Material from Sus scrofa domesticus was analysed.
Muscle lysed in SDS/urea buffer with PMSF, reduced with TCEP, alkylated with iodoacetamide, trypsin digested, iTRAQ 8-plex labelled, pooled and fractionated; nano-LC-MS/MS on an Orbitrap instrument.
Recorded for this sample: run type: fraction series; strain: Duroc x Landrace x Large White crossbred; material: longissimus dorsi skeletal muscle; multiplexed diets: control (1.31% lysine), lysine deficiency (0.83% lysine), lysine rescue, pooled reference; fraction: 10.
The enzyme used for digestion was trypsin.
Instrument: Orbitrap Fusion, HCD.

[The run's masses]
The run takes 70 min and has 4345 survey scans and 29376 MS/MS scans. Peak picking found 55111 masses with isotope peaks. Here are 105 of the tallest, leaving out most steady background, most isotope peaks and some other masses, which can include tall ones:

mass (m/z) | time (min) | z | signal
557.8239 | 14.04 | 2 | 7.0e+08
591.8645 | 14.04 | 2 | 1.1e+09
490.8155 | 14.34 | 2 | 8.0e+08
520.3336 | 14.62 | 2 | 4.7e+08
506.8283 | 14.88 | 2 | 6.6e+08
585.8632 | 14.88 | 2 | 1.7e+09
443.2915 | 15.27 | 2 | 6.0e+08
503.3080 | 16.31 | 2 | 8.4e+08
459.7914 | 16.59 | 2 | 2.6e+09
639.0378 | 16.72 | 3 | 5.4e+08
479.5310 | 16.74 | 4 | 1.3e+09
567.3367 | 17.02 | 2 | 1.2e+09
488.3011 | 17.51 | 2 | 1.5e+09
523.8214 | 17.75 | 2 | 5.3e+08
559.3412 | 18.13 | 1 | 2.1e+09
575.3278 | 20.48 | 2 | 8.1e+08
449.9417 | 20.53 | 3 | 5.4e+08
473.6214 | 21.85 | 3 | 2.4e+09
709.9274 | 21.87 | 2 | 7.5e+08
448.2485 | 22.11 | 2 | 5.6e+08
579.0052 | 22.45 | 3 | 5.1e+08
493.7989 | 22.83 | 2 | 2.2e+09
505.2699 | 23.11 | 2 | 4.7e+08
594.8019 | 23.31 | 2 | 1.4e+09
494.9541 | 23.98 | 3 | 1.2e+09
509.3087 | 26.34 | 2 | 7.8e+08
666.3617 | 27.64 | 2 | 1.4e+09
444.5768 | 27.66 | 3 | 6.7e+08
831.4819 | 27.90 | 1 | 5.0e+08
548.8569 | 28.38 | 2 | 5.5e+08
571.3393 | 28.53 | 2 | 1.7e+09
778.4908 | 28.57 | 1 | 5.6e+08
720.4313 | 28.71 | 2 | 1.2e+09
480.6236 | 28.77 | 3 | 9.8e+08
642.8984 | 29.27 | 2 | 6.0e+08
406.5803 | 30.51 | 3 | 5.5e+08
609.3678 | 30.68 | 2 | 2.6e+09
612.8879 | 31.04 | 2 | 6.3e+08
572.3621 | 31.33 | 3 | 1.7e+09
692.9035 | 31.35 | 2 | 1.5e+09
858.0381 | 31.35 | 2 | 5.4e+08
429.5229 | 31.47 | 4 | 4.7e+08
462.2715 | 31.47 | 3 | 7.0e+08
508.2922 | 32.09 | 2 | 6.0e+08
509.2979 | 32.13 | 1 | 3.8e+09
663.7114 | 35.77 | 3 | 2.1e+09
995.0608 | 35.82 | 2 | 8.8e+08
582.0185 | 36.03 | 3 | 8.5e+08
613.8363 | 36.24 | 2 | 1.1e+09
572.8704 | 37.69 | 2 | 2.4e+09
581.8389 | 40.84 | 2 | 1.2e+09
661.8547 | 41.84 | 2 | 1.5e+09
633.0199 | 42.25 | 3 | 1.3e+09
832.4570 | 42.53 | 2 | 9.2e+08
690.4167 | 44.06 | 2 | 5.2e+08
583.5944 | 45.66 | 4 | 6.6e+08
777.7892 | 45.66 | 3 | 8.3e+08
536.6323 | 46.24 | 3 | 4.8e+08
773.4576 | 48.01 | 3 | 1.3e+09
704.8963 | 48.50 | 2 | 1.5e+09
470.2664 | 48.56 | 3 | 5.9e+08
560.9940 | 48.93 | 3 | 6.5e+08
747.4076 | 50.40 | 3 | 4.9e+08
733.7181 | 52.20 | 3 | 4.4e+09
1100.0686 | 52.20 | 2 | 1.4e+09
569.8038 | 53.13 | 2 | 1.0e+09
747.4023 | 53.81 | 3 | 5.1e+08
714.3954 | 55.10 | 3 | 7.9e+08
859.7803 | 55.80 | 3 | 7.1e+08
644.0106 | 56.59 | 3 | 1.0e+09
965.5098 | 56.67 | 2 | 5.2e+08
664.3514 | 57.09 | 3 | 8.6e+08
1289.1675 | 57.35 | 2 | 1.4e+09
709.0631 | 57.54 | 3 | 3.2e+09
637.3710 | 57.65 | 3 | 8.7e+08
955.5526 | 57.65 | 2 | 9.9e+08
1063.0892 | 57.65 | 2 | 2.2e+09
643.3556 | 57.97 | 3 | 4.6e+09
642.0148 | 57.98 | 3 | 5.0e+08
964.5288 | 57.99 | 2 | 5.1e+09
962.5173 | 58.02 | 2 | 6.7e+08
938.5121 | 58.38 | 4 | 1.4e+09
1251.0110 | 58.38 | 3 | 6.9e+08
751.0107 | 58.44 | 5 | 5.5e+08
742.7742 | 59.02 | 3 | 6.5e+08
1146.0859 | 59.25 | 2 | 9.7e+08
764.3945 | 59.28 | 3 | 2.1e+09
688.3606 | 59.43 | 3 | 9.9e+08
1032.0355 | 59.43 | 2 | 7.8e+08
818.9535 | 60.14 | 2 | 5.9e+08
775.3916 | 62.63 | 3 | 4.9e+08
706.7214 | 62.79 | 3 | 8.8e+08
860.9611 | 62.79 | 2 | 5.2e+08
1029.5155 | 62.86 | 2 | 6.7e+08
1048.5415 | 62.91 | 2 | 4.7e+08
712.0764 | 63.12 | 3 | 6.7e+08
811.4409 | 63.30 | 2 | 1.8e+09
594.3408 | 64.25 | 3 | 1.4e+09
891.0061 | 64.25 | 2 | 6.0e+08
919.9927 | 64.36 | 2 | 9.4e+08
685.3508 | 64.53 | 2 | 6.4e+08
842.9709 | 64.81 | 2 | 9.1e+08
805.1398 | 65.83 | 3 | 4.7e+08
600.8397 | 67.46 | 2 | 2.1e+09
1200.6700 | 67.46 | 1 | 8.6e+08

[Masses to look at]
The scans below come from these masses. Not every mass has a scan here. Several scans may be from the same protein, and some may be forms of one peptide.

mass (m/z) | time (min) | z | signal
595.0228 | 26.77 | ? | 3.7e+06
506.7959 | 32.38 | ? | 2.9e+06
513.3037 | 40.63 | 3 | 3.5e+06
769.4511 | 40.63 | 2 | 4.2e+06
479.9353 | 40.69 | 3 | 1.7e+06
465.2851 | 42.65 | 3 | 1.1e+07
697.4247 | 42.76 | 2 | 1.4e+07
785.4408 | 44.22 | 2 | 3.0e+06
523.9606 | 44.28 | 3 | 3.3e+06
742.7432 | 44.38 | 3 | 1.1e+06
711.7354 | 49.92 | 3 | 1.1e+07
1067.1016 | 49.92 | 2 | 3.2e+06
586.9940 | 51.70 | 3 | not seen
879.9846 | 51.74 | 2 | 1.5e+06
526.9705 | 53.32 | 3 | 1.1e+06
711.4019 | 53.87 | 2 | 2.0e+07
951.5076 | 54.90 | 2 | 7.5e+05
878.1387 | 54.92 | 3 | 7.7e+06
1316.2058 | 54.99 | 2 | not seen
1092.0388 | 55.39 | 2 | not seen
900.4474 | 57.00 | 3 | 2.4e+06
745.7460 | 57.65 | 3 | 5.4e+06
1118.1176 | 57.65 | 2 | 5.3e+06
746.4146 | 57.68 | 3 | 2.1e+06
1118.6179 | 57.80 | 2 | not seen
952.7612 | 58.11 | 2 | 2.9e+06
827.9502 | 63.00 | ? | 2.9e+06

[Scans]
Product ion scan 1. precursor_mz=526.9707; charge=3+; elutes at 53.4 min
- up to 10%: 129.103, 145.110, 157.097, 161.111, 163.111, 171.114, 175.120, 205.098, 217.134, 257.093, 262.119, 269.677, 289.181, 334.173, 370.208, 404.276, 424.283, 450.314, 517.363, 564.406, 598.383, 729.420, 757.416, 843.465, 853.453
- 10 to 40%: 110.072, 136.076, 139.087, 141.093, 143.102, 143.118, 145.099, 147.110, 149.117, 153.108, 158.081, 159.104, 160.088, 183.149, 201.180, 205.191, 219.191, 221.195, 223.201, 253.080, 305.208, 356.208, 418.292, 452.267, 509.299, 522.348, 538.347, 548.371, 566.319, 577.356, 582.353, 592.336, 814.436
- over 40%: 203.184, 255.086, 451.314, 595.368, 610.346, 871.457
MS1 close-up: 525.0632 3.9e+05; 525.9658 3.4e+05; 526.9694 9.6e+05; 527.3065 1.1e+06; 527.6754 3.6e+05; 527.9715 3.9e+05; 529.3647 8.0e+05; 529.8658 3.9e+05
Fragment assignments: [(451.314, "y1"), (538.347, "y2"), (269.677, "y2^2"), (595.368, "y3"), (509.299, "b2"), (610.346, "b3"), (757.416, "b4"), (814.436, "b5"), (871.457, "b6"), (577.356, "y3-H2O"), (289.181, "y3-H2O^2"), (592.336, "b3-H2O"), (853.453, "b6-H2O"), (424.283, "a1"), (582.353, "a3"), (729.420, "a4"), (843.465, "a6"), (262.119, "FGG internal")]
Sequence: (itraq8)-FGTFGGLGSK(itraq8)
ID confidence: very strong, 99%
Other possibilities: none
Protein: PDZ domain-containing protein (A0A8D1PL61)

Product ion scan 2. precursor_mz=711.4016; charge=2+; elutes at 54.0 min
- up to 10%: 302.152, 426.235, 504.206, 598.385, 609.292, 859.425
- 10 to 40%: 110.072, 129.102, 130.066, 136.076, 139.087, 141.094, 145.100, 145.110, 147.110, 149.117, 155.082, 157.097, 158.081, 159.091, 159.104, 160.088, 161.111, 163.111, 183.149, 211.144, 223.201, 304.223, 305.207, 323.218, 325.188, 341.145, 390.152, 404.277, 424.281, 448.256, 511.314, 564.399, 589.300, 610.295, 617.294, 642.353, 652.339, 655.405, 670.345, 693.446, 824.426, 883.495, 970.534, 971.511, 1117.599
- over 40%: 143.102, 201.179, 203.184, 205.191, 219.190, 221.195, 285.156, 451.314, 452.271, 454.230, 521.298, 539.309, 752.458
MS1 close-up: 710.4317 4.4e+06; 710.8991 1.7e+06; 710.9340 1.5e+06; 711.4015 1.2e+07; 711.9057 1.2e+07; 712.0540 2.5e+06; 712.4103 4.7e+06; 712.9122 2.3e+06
Fragment assignments: [(451.314, "y1"), (598.385, "y2"), (655.405, "y3"), (752.458, "y4"), (883.495, "y5"), (970.534, "y6"), (539.309, "b2"), (670.345, "b3"), (824.426, "b5"), (971.511, "b6"), (521.298, "b2-H2O"), (652.339, "b3-H2O"), (424.281, "a1"), (511.314, "a2"), (642.353, "a3")]
Sequence: (itraq8)-FSMPGFK(itraq8)
ID confidence: very strong, 99%
Other possibilities: none
Protein: PDZ domain-containing protein (A0A8D1PL61)

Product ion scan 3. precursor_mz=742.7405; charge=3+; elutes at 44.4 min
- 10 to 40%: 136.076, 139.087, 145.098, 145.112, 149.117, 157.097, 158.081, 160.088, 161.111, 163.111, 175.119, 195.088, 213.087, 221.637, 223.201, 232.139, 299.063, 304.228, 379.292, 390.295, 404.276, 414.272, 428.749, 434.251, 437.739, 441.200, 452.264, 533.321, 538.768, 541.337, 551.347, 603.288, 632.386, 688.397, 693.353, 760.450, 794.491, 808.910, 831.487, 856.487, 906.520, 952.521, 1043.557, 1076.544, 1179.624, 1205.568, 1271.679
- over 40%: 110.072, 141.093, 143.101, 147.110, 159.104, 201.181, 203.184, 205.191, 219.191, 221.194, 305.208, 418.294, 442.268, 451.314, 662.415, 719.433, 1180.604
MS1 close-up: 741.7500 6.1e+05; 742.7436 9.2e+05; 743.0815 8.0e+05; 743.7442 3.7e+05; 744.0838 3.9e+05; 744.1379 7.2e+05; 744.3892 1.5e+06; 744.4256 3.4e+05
Fragment assignments: [(451.314, "y1"), (662.415, "y4"), (719.433, "y5"), (856.487, "y6"), (428.749, "y6^2"), (404.276, "b1"), (533.321, "b2"), (632.386, "b3"), (760.450, "b4"), (831.487, "b5"), (1043.557, "b7"), (1271.679, "b9"), (110.072, "imm. H")]
Sequence: (itraq8)-VEVQAPDIDVHGPGGK(itraq8)
ID confidence: very strong, 99%
Other possibilities: none
Protein: PDZ domain-containing protein (A0A8D1PL61)

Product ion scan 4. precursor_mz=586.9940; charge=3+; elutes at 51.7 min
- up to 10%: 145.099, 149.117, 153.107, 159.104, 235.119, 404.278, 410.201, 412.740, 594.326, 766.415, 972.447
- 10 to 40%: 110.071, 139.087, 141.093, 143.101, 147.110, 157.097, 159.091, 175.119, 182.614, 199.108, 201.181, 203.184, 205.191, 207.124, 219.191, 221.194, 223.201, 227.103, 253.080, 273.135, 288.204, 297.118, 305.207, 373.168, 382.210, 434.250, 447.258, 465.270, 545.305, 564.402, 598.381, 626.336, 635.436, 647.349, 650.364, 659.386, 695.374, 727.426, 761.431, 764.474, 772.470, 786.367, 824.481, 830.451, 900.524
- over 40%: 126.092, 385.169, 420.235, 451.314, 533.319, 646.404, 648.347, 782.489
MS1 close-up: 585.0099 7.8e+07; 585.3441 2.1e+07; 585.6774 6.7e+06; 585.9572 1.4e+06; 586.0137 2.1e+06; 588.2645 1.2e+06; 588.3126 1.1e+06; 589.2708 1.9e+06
Fragment assignments: [(451.314, "y1"), (598.381, "y2"), (727.426, "y3"), (824.481, "y4"), (412.740, "y4^2"), (420.235, "b1"), (533.319, "b2"), (648.347, "b3"), (761.431, "b4"), (447.258, "y5-H2O^2"), (830.451, "b5-H2O")]
Sequence: (itraq8)-DIDLSSPEFK(itraq8)
ID confidence: very strong, 99%
Other possibilities: none
Protein: PDZ domain-containing protein (A0A8D1PL61)

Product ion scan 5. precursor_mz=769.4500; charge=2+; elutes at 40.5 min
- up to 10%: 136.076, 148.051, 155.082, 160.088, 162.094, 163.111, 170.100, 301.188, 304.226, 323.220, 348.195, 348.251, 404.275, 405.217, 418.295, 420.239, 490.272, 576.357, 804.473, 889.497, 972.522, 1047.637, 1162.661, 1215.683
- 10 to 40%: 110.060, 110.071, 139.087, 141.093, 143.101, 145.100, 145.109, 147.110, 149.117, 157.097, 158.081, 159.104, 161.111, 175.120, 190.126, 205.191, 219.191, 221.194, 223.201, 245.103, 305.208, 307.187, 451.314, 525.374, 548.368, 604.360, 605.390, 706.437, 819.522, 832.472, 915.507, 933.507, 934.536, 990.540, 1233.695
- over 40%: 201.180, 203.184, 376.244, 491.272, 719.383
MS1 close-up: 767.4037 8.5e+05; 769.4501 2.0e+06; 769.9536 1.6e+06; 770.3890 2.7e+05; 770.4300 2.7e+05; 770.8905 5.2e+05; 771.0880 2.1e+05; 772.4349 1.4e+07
Fragment assignments: [(451.314, "y1"), (548.368, "y2"), (605.390, "y3"), (706.437, "y4"), (819.522, "y5"), (934.536, "y6"), (1047.637, "y7"), (1162.661, "y8"), (376.244, "b1"), (491.272, "b2"), (604.360, "b3"), (719.383, "b4"), (832.472, "b5"), (933.507, "b6"), (990.540, "b7"), (915.507, "b6-H2O"), (972.522, "b7-H2O"), (348.251, "a1"), (576.357, "a3"), (804.473, "a5"), (305.208, "intact tag")]
Sequence: (itraq8)-ADIDLTGPK(itraq8)
ID confidence: very strong, 99%
Other possibilities: none
Protein: PDZ domain-containing protein (A0A8D1PL61)

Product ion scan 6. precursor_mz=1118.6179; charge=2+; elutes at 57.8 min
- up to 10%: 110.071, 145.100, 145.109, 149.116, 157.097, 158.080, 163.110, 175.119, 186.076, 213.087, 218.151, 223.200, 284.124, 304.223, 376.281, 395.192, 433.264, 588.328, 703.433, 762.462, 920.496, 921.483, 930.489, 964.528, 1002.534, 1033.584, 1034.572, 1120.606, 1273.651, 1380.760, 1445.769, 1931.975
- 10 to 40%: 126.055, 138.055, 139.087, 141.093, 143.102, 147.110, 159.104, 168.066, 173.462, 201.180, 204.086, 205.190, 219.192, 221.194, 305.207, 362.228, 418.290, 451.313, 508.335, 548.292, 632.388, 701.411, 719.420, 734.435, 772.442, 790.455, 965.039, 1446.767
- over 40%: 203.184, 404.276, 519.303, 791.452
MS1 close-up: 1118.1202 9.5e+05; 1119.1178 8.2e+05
Fragment assignments: [(451.313, "y1"), (508.335, "y2"), (734.435, "y4"), (791.452, "y5"), (920.496, "y6"), (1033.584, "y7"), (1120.606, "y8"), (1445.769, "y11"), (404.276, "b1"), (519.303, "b2"), (632.388, "b3"), (719.420, "b4"), (790.455, "b5"), (1002.534, "b7"), (701.411, "b4-H2O"), (772.442, "b5-H2O"), (376.281, "a1"), (762.462, "a5"), (284.124, "APD internal"), (1446.767, "y11 13C")]
Sequence: (itraq8)-VDISAPDLSLEGPEGK(itraq8) via the M+1 peak
ID confidence: very strong, 99%
Other possibilities: none
Protein: PDZ domain-containing protein (A0A8D1PL61)

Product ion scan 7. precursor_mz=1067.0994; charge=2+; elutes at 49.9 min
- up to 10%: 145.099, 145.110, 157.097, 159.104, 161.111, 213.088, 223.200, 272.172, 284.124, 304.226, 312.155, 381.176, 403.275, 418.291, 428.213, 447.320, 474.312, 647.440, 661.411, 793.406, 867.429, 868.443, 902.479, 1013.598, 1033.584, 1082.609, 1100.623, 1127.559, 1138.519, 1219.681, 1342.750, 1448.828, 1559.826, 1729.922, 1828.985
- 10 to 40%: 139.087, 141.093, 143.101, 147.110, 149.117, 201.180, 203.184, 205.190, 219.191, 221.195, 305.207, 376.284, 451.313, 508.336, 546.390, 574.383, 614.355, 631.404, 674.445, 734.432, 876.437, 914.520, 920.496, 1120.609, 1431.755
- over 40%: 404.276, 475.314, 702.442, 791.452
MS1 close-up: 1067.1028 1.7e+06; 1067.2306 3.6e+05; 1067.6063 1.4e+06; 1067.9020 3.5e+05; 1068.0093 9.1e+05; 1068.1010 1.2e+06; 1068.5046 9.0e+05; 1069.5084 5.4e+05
Fragment assignments: [(451.313, "y1"), (508.336, "y2"), (734.432, "y4"), (791.452, "y5"), (920.496, "y6"), (1033.584, "y7"), (1120.609, "y8"), (1219.681, "y9"), (1431.755, "y11"), (1559.826, "y13"), (1729.922, "y15"), (404.276, "b1"), (475.314, "b2"), (574.383, "b3"), (631.404, "b4"), (702.442, "b5"), (914.520, "b7"), (1013.598, "b8"), (1100.623, "b9"), (1342.750, "b11"), (902.479, "y6-H2O"), (1082.609, "b9-H2O"), (376.284, "a1"), (447.320, "a2"), (546.390, "a3"), (674.445, "a5"), (157.097, "VG internal"), (213.088, "PD internal"), (284.124, "APD internal"), (312.155, "PDV internal")]
Sequence: (itraq8)-VAVGAPDVSIEGPEGK(itraq8)
ID confidence: very strong, 99%
Other possibilities: none
Protein: PDZ domain-containing protein (A0A8D1PL61)

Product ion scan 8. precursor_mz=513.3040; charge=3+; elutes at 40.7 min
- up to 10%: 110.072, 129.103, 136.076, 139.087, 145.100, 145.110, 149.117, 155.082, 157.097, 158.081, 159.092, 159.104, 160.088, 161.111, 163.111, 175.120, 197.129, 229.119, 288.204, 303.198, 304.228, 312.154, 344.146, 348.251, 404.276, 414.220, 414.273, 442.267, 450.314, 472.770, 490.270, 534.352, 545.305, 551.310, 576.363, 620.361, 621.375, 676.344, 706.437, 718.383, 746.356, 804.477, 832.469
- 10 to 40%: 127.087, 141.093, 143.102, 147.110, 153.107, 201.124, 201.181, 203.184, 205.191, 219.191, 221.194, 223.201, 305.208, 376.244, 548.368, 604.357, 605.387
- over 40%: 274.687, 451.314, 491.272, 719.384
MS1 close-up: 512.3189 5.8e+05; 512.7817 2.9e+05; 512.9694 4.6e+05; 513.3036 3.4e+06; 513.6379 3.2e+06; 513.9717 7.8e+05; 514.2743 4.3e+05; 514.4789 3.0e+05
Same neutral mass as scan 5, in a different charge state and at about the same time. Recurring here: scan 5's b2, b3, b4, b5, y1, y2, y3 and y4.
Fragment assignments: [(451.314, "y1"), (548.368, "y2"), (274.687, "y2^2"), (605.387, "y3"), (303.198, "y3^2"), (706.437, "y4"), (376.244, "b1"), (491.272, "b2"), (604.357, "b3"), (719.384, "b4"), (832.469, "b5"), (348.251, "a1"), (576.363, "a3"), (804.477, "a5"), (127.087, "GP-CO internal"), (155.082, "GP internal"), (201.124, "DI-CO internal"), (229.119, "DI internal")]
Sequence: (itraq8)-ADIDLTGPK(itraq8)
ID confidence: very strong, 99%
Other possibilities: none
Protein: PDZ domain-containing protein (A0A8D1PL61)

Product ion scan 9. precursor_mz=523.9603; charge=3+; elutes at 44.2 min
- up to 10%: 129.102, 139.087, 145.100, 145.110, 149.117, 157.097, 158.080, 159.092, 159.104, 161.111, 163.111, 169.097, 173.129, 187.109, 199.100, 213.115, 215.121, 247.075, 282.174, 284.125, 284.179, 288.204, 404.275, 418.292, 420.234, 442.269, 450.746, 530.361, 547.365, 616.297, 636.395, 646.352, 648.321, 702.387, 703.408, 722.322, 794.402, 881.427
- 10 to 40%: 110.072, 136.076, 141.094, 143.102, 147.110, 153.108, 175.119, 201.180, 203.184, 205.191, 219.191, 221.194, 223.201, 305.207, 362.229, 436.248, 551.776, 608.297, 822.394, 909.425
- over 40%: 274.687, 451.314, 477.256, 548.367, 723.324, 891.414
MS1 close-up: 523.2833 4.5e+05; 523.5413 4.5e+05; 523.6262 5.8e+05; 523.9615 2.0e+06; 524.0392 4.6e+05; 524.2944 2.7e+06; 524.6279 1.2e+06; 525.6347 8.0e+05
Fragment assignments: [(451.314, "y1"), (548.367, "y2"), (274.687, "y2^2"), (362.229, "b1"), (477.256, "b2"), (608.297, "b3"), (723.324, "b4"), (822.394, "b5"), (909.425, "b6"), (891.414, "b6-H2O"), (794.402, "a5"), (881.427, "a6")]
Sequence: (itraq8)-GDMDVSLPK(itraq8)
ID confidence: very strong, 99%
Other possibilities: none
Protein: PDZ domain-containing protein (A0A8D1PL61)

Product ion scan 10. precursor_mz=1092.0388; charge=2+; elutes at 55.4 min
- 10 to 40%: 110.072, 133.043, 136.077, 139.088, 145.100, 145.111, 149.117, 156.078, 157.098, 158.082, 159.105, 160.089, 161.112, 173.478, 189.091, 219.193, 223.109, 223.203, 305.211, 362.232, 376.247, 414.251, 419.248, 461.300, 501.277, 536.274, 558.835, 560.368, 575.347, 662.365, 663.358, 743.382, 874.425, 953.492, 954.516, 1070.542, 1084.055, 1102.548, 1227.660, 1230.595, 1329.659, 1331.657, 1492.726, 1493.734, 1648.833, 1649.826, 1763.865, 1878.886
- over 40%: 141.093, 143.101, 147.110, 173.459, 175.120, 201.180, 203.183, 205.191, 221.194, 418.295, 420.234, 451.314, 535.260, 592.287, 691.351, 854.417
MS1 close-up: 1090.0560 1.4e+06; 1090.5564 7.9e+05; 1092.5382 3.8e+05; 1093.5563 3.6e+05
Fragment assignments: [(175.120, "y1"), (414.251, "y4"), (501.277, "y5"), (743.382, "y7"), (874.425, "y8"), (1102.548, "y10"), (1230.595, "y11"), (1329.659, "y12"), (1492.726, "y13"), (1648.833, "y15"), (1763.865, "y16"), (420.234, "b1"), (535.260, "b2"), (592.287, "b3"), (691.351, "b4"), (854.417, "b5"), (953.492, "b6"), (136.077, "imm. Y"), (1493.734, "y13 13C"), (1649.826, "y15 13C")]
Sequence: (itraq8)-DDGVYVQEVMQNSPAAR
ID confidence: very strong, 99%
Other possibilities: none
Protein: PDZ domain-containing protein (A0A8D1PL61)

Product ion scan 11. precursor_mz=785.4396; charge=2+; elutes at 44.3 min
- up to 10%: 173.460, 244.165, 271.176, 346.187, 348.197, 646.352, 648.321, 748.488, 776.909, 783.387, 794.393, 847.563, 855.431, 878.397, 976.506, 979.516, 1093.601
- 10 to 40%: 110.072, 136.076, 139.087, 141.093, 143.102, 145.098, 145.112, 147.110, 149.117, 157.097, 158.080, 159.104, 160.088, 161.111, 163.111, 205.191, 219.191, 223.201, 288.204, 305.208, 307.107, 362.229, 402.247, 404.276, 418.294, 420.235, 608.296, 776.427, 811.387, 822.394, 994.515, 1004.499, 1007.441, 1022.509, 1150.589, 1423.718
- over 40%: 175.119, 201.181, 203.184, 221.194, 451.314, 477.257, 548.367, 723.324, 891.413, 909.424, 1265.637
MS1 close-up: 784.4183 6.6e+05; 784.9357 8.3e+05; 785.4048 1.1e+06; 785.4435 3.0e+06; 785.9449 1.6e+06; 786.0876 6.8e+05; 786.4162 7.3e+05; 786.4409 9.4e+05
Same neutral mass as scan 9, in a different charge state and at about the same time. Recurring here: that scan's b1, b2, b3, b4, b5, b6, y1 and y2.
Fragment assignments: [(451.314, "y1"), (548.367, "y2"), (748.488, "y4"), (847.563, "y5"), (1093.601, "y7"), (362.229, "b1"), (477.257, "b2"), (608.296, "b3"), (723.324, "b4"), (822.394, "b5"), (909.424, "b6"), (1022.509, "b7"), (891.413, "b6-H2O"), (1004.499, "b7-H2O"), (794.393, "a5"), (994.515, "a7"), (776.427, "p-H2O^2")]
Sequence: (itraq8)-GDMDVSLPK(itraq8)
ID confidence: very strong, 99%
Other possibilities: none
Protein: PDZ domain-containing protein (A0A8D1PL61)
Likely co-fragmented peptide: (itraq8)-DGNGYISAAELR (2+), giving y1 175.119, y2 288.204, y6 646.352, b4 648.321, b5 811.387, y9 979.516

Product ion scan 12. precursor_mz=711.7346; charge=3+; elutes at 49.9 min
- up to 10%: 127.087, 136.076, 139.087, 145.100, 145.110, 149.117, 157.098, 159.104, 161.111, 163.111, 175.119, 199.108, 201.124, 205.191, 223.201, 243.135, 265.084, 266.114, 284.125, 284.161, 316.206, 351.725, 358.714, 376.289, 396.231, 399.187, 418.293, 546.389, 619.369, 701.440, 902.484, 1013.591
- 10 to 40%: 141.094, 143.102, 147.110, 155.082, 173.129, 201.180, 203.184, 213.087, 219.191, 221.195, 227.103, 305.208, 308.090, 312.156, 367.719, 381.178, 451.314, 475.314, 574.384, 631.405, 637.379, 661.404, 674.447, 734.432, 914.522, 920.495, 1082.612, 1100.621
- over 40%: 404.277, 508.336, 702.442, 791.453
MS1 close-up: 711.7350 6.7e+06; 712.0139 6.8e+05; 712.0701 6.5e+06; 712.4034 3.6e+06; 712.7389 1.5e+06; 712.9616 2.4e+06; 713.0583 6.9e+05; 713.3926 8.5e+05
The same neutral mass as scan 7, in a different charge state and at about the same time. Recurring here: scan 7's b7, b8, b9, y1, y2, y4, y5 and y6.
Fragment assignments: [(451.314, "y1"), (508.336, "y2"), (637.379, "y3"), (734.432, "y4"), (367.719, "y4^2"), (791.453, "y5"), (396.231, "y5^2"), (920.495, "y6"), (404.277, "b1"), (475.314, "b2"), (574.384, "b3"), (631.405, "b4"), (702.442, "b5"), (914.522, "b7"), (1013.591, "b8"), (1100.621, "b9"), (619.369, "y3-H2O"), (358.714, "y4-H2O^2"), (902.484, "y6-H2O"), (1082.612, "b9-H2O"), (546.389, "a3"), (674.447, "a5"), (127.087, "GP-CO internal"), (155.082, "GP internal"), (157.098, "VG internal"), (173.129, "SI-CO internal"), (199.108, "PE-CO internal"), (201.124, "SI internal"), (213.087, "PD internal"), (227.103, "PE internal"), (243.135, "IE internal"), (284.125, "APD internal"), (312.156, "PDV internal"), (399.187, "PDVS internal")]
Sequence: (itraq8)-VAVGAPDVSIEGPEGK(itraq8)
ID confidence: very strong, 99%
Other possibilities: none
Protein: PDZ domain-containing protein (A0A8D1PL61)

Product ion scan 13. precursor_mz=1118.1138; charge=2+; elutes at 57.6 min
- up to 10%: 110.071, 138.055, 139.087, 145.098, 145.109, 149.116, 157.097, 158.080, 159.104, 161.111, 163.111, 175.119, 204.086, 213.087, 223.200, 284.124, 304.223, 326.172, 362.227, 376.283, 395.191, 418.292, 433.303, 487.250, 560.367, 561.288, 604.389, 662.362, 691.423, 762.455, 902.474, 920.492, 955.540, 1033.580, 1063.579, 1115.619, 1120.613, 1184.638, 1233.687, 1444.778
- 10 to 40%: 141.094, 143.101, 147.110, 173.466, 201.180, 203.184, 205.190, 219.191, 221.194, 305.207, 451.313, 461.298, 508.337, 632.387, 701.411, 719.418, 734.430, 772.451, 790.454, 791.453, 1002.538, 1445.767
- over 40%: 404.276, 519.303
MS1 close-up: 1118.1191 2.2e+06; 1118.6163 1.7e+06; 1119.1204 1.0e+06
Fragment assignments: [(451.313, "y1"), (508.337, "y2"), (734.430, "y4"), (791.453, "y5"), (920.492, "y6"), (1033.580, "y7"), (1120.613, "y8"), (1233.687, "y9"), (1445.767, "y11"), (404.276, "b1"), (519.303, "b2"), (632.387, "b3"), (719.418, "b4"), (790.454, "b5"), (1002.538, "b7"), (1115.619, "b8"), (1444.778, "b11"), (433.303, "y1-H2O"), (902.474, "y6-H2O"), (701.411, "b4-H2O"), (772.451, "b5-H2O"), (1184.638, "b9-H2O"), (376.283, "a1"), (604.389, "a3"), (691.423, "a4"), (762.455, "a5"), (213.087, "PD internal"), (284.124, "APD internal")]
Sequence: (itraq8)-VDISAPDLSLEGPEGK(itraq8)
ID confidence: very strong, 99%
Other possibilities: none
Protein: PDZ domain-containing protein (A0A8D1PL61)

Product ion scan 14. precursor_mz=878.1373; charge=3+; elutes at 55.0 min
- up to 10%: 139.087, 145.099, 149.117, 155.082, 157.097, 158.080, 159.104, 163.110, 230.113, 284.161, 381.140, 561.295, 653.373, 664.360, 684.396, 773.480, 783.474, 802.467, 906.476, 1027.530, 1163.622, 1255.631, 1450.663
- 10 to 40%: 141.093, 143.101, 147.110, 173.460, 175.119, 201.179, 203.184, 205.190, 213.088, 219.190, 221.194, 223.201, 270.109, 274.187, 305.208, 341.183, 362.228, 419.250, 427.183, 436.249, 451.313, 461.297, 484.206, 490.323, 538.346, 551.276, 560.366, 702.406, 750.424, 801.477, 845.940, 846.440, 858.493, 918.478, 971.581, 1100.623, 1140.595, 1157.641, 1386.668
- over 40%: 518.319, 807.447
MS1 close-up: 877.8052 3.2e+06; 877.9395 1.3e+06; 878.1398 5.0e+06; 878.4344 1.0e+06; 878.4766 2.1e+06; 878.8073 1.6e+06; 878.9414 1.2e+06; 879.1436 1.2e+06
Fragment assignments: [(451.313, "y1"), (538.346, "y2"), (653.373, "y3"), (750.424, "y4"), (807.447, "y5"), (1163.622, "y8"), (362.228, "b1"), (419.250, "b2"), (518.319, "b3"), (702.406, "b5"), (801.477, "b6"), (858.493, "b7"), (971.581, "b8"), (1100.623, "b9"), (1157.641, "b10"), (918.478, "y6-NH3"), (684.396, "b5-H2O"), (783.474, "b6-H2O"), (490.323, "a3"), (773.480, "a6"), (155.082, "GP internal"), (157.097, "GV internal"), (213.088, "PD internal"), (270.109, "GPD internal"), (284.161, "VPS internal")]
Sequence: (itraq8)-GGVPSVGLEGPDVDLQGPDSK(itraq8) via the M+1 peak
ID confidence: very strong, 99%
Other possibilities: none
Protein: PDZ domain-containing protein (A0A8D1PL61)

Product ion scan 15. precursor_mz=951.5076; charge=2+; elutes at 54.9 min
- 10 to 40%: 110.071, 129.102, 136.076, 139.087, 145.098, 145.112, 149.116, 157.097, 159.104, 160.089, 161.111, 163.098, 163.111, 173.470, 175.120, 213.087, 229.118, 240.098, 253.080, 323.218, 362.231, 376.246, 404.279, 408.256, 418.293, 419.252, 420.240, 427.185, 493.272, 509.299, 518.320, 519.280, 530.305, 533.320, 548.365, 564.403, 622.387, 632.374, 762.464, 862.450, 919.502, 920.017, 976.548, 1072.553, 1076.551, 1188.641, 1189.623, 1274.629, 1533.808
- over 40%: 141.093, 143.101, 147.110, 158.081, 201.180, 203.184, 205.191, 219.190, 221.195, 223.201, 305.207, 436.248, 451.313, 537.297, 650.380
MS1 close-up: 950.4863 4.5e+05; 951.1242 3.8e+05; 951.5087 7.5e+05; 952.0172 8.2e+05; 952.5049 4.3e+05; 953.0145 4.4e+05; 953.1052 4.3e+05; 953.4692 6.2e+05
Fragment assignments: [(451.313, "y1"), (564.403, "y2"), (436.248, "b1"), (537.297, "b2"), (650.380, "b3"), (862.450, "b5"), (1076.551, "b7"), (762.464, "y4-CH4SO"), (976.548, "y6-CH4SO"), (519.280, "b2-H2O"), (632.374, "b3-H2O"), (408.256, "a1"), (509.299, "a2"), (622.387, "a3"), (919.502, "p-CH4SO^2"), (305.207, "intact tag")]
Sequence: (itraq8)-MTLPDVDM(ox)DLK(itraq8)
ID confidence: very strong, 99%
Other possibilities: none
Protein: PDZ domain-containing protein (A0A8D1PL61)

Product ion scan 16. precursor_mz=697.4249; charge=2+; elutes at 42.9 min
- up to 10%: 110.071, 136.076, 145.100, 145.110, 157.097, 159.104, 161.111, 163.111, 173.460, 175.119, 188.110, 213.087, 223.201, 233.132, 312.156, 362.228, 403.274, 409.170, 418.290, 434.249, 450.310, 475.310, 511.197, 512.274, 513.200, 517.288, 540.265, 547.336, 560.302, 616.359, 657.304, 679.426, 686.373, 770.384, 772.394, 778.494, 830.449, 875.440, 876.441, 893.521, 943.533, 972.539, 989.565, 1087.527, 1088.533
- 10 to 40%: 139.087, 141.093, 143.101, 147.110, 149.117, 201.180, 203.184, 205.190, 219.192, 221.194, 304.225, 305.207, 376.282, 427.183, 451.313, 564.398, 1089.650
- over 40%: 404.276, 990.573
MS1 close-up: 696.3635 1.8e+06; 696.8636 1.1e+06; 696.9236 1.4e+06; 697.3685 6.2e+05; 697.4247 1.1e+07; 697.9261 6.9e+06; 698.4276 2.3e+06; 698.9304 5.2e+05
Fragment assignments: [(451.313, "y1"), (564.398, "y2"), (679.426, "y3"), (778.494, "y4"), (893.521, "y5"), (990.573, "y6"), (404.276, "b1"), (616.359, "b3"), (830.449, "b5"), (943.533, "b6"), (376.282, "a1"), (312.156, "PDV internal"), (427.183, "PDVD internal"), (540.265, "PDVDI internal")]
Sequence: (itraq8)-VPDVDIK(itraq8)
ID confidence: very strong, 99%
Other possibilities: none
Protein: PDZ domain-containing protein (A0A8D1PL61)

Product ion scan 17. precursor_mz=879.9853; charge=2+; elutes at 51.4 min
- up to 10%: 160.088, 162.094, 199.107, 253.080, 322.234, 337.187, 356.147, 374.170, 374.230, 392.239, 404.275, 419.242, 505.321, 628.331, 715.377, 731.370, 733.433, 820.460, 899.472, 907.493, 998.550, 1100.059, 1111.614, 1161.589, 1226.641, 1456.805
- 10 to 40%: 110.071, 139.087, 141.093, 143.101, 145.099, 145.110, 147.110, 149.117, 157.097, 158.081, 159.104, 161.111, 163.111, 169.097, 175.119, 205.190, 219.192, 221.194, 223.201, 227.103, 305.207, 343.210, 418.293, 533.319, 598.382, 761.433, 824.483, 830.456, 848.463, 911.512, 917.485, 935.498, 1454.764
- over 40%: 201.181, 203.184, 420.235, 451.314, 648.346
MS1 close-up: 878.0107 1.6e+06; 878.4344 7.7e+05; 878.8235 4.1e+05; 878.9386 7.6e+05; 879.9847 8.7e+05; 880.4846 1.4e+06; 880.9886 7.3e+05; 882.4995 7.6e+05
The same neutral mass as scan 4, in a different charge state and at about the same time. Shared peaks include that scan's b1, b2, b3, b4, y1, y2 and y4.
Fragment assignments: [(451.314, "y1"), (598.382, "y2"), (824.483, "y4"), (911.512, "y5"), (998.550, "y6"), (1111.614, "y7"), (1226.641, "y8"), (420.235, "b1"), (533.319, "b2"), (648.346, "b3"), (761.433, "b4"), (848.463, "b5"), (935.498, "b6"), (1161.589, "b8"), (830.456, "b5-H2O"), (917.485, "b6-H2O"), (392.239, "a1"), (505.321, "a2"), (733.433, "a4"), (907.493, "a6"), (374.170, "PEF internal")]
Sequence: (itraq8)-DIDLSSPEFK(itraq8)
ID confidence: very strong, 99%
Other possibilities: none
Protein: PDZ domain-containing protein (A0A8D1PL61)

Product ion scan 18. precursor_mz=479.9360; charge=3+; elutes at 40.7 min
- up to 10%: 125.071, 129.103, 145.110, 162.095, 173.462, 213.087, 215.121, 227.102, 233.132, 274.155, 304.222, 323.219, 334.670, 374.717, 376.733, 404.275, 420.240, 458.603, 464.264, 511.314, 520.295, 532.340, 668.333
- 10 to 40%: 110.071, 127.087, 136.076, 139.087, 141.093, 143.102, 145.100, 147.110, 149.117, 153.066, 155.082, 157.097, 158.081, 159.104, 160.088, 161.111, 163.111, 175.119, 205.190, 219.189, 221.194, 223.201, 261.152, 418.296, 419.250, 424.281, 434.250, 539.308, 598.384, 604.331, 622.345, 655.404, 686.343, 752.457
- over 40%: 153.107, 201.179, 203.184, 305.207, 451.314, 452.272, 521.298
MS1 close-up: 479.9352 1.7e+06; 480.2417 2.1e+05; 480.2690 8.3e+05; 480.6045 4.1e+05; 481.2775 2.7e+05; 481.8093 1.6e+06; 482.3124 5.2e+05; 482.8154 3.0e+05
Against scan 2, this peptide measures about 16.00 Da heavier. The peaks in common include that scan's b2, y1, y2, y3 and y4. Shifted by that mass: that scan's b3 to 686.343.
Fragment assignments: [(451.314, "y1"), (598.384, "y2"), (655.404, "y3"), (752.457, "y4"), (376.733, "y4^2"), (452.272, "b1"), (539.308, "b2"), (686.343, "b3"), (521.298, "b2-H2O"), (622.345, "b3-CH4SO"), (668.333, "b3-H2O"), (424.281, "a1"), (511.314, "a2"), (458.603, "p-CH4SO^3")]
Sequence: (itraq8)-FSM(ox)PGFK(itraq8)
ID confidence: very strong, 99%
Other possibilities: none
Protein: PDZ domain-containing protein (A0A8D1PL61)

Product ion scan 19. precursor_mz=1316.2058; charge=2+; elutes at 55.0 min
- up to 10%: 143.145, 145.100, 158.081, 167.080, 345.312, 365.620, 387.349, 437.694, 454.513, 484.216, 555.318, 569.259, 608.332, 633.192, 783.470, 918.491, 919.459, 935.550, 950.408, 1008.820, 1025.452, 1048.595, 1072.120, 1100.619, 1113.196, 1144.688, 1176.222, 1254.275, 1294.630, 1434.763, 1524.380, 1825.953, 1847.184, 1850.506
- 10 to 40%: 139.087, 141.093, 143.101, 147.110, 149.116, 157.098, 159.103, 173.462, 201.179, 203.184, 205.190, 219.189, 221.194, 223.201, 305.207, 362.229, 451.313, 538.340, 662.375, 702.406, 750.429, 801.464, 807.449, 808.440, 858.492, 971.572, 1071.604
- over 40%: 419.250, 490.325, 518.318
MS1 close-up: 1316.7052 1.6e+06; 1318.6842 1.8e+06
Fragment assignments: [(451.313, "y1"), (538.340, "y2"), (750.429, "y4"), (807.449, "y5"), (1048.595, "y7"), (362.229, "b1"), (419.250, "b2"), (518.318, "b3"), (702.406, "b5"), (801.464, "b6"), (858.492, "b7"), (971.572, "b8"), (1100.619, "b9"), (918.491, "y6-NH3"), (783.470, "b6-H2O"), (490.325, "a3"), (305.207, "intact tag")]
Sequence: (itraq8)-GGVPSVGLEGPDVDLQGPDSK(itraq8)
ID confidence: very strong, 99%
Other possibilities: none
Protein: PDZ domain-containing protein (A0A8D1PL61)

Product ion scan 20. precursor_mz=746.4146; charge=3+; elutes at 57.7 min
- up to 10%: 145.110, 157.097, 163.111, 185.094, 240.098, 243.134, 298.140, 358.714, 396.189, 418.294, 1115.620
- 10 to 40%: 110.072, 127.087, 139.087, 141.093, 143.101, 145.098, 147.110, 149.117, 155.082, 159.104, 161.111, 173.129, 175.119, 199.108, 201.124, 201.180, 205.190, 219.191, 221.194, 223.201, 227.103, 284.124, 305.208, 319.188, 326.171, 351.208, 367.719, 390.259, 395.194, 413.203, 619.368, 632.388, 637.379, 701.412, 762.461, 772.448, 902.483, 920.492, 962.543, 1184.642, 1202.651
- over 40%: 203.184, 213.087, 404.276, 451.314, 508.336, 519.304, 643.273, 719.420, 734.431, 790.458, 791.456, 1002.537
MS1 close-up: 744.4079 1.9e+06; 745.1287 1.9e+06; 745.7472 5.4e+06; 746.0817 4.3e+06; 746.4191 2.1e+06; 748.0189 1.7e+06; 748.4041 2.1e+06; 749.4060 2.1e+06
Fragment assignments: [(451.314, "y1"), (508.336, "y2"), (637.379, "y3"), (734.431, "y4"), (367.719, "y4^2"), (791.456, "y5"), (920.492, "y6"), (404.276, "b1"), (519.304, "b2"), (632.388, "b3"), (719.420, "b4"), (790.458, "b5"), (1002.537, "b7"), (1115.620, "b8"), (1202.651, "b9"), (619.368, "y3-H2O"), (358.714, "y4-H2O^2"), (902.483, "y6-H2O"), (701.412, "b4-H2O"), (772.448, "b5-H2O"), (1184.642, "b9-H2O"), (762.461, "a5"), (127.087, "GP-CO internal"), (155.082, "GP internal"), (199.108, "PE-CO internal"), (213.087, "PD internal"), (227.103, "PE internal"), (243.134, "LE internal"), (284.124, "APD internal"), (326.171, "PDL internal"), (413.203, "PDLS internal")]
Sequence: (itraq8)-VDISAPDLSLEGPEGK(itraq8) via the M+2 peak
ID confidence: very strong, 99%
Other possibilities: none
Protein: PDZ domain-containing protein (A0A8D1PL61)

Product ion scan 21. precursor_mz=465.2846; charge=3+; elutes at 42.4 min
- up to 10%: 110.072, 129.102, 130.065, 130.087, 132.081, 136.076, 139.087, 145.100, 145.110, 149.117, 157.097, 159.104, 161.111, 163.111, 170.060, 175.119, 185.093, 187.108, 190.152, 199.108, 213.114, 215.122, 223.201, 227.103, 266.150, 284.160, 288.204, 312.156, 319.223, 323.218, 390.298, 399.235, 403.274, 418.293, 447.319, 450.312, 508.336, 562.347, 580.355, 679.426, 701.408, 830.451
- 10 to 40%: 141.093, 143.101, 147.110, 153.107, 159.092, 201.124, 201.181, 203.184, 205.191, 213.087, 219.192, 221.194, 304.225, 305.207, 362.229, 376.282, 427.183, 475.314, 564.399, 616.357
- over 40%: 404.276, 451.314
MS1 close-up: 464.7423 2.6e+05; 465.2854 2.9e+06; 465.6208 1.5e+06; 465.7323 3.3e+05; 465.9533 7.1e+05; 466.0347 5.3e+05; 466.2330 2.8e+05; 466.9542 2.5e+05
The same neutral mass as scan 16, in a different charge state and at about the same time. Shared peaks include that scan's b1, b3, b5, y1, y2 and y3.
Fragment assignments: [(451.314, "y1"), (564.399, "y2"), (679.426, "y3"), (404.276, "b1"), (616.357, "b3"), (830.451, "b5"), (376.282, "a1"), (312.156, "PDV internal"), (427.183, "PDVD internal")]
Sequence: (itraq8)-VPDVDIK(itraq8)
ID confidence: strong, 95%
Other possibilities: none
Protein: PDZ domain-containing protein (A0A8D1PL61)

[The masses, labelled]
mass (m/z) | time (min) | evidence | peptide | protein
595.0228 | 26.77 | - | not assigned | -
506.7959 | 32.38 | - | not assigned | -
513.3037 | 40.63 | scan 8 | (itraq8)-ADIDLTGPK(itraq8) | PDZ domain-containing protein (A0A8D1PL61)
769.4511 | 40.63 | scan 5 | (itraq8)-ADIDLTGPK(itraq8) | PDZ domain-containing protein (A0A8D1PL61)
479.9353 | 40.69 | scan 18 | (itraq8)-FSM(ox)PGFK(itraq8) | PDZ domain-containing protein (A0A8D1PL61)
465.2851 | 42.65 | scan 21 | (itraq8)-VPDVDIK(itraq8) | PDZ domain-containing protein (A0A8D1PL61)
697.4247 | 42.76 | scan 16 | (itraq8)-VPDVDIK(itraq8) | PDZ domain-containing protein (A0A8D1PL61)
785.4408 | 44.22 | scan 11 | (itraq8)-GDMDVSLPK(itraq8) | PDZ domain-containing protein (A0A8D1PL61)
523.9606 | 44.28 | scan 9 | (itraq8)-GDMDVSLPK(itraq8) | PDZ domain-containing protein (A0A8D1PL61)
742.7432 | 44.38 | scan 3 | (itraq8)-VEVQAPDIDVHGPGGK(itraq8) | PDZ domain-containing protein (A0A8D1PL61)
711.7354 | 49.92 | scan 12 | (itraq8)-VAVGAPDVSIEGPEGK(itraq8) | PDZ domain-containing protein (A0A8D1PL61)
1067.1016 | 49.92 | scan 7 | (itraq8)-VAVGAPDVSIEGPEGK(itraq8) | PDZ domain-containing protein (A0A8D1PL61)
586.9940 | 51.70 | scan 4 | (itraq8)-DIDLSSPEFK(itraq8) | PDZ domain-containing protein (A0A8D1PL61)
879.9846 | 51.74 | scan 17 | (itraq8)-DIDLSSPEFK(itraq8) | PDZ domain-containing protein (A0A8D1PL61)
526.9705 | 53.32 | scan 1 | (itraq8)-FGTFGGLGSK(itraq8) | PDZ domain-containing protein (A0A8D1PL61)
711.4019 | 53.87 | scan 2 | (itraq8)-FSMPGFK(itraq8) | PDZ domain-containing protein (A0A8D1PL61)
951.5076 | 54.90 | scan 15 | (itraq8)-MTLPDVDM(ox)DLK(itraq8) | PDZ domain-containing protein (A0A8D1PL61)
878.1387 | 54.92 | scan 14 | (itraq8)-GGVPSVGLEGPDVDLQGPDSK(itraq8) via the M+1 peak | PDZ domain-containing protein (A0A8D1PL61)
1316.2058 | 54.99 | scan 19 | (itraq8)-GGVPSVGLEGPDVDLQGPDSK(itraq8) | PDZ domain-containing protein (A0A8D1PL61)
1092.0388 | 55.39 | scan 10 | (itraq8)-DDGVYVQEVMQNSPAAR | PDZ domain-containing protein (A0A8D1PL61)
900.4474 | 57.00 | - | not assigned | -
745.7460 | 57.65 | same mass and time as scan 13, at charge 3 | (itraq8)-VDISAPDLSLEGPEGK(itraq8) | PDZ domain-containing protein (A0A8D1PL61)
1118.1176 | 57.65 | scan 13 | (itraq8)-VDISAPDLSLEGPEGK(itraq8) | PDZ domain-containing protein (A0A8D1PL61)
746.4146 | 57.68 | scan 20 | (itraq8)-VDISAPDLSLEGPEGK(itraq8) via the M+2 peak | PDZ domain-containing protein (A0A8D1PL61)
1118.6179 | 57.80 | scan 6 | (itraq8)-VDISAPDLSLEGPEGK(itraq8) via the M+1 peak | PDZ domain-containing protein (A0A8D1PL61)
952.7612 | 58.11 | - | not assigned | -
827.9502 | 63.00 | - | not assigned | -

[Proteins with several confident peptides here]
- Scans 1, 2, 3, 4, 5, 6, 7, 8, 9, 10, 11, 12, 13, 14, 15, 16, 17, 18, 19, 20 and 21: 12 peptides of PDZ domain-containing protein (A0A8D1PL61). These scans cover residues 30-46, 173-182, 415-430, 787-802, 887-893, 906-914, 1036-1051, 1069-1079, 1228-1234, 4339-4347, 4942-4962 and 5552-5561 of its 5620 residues.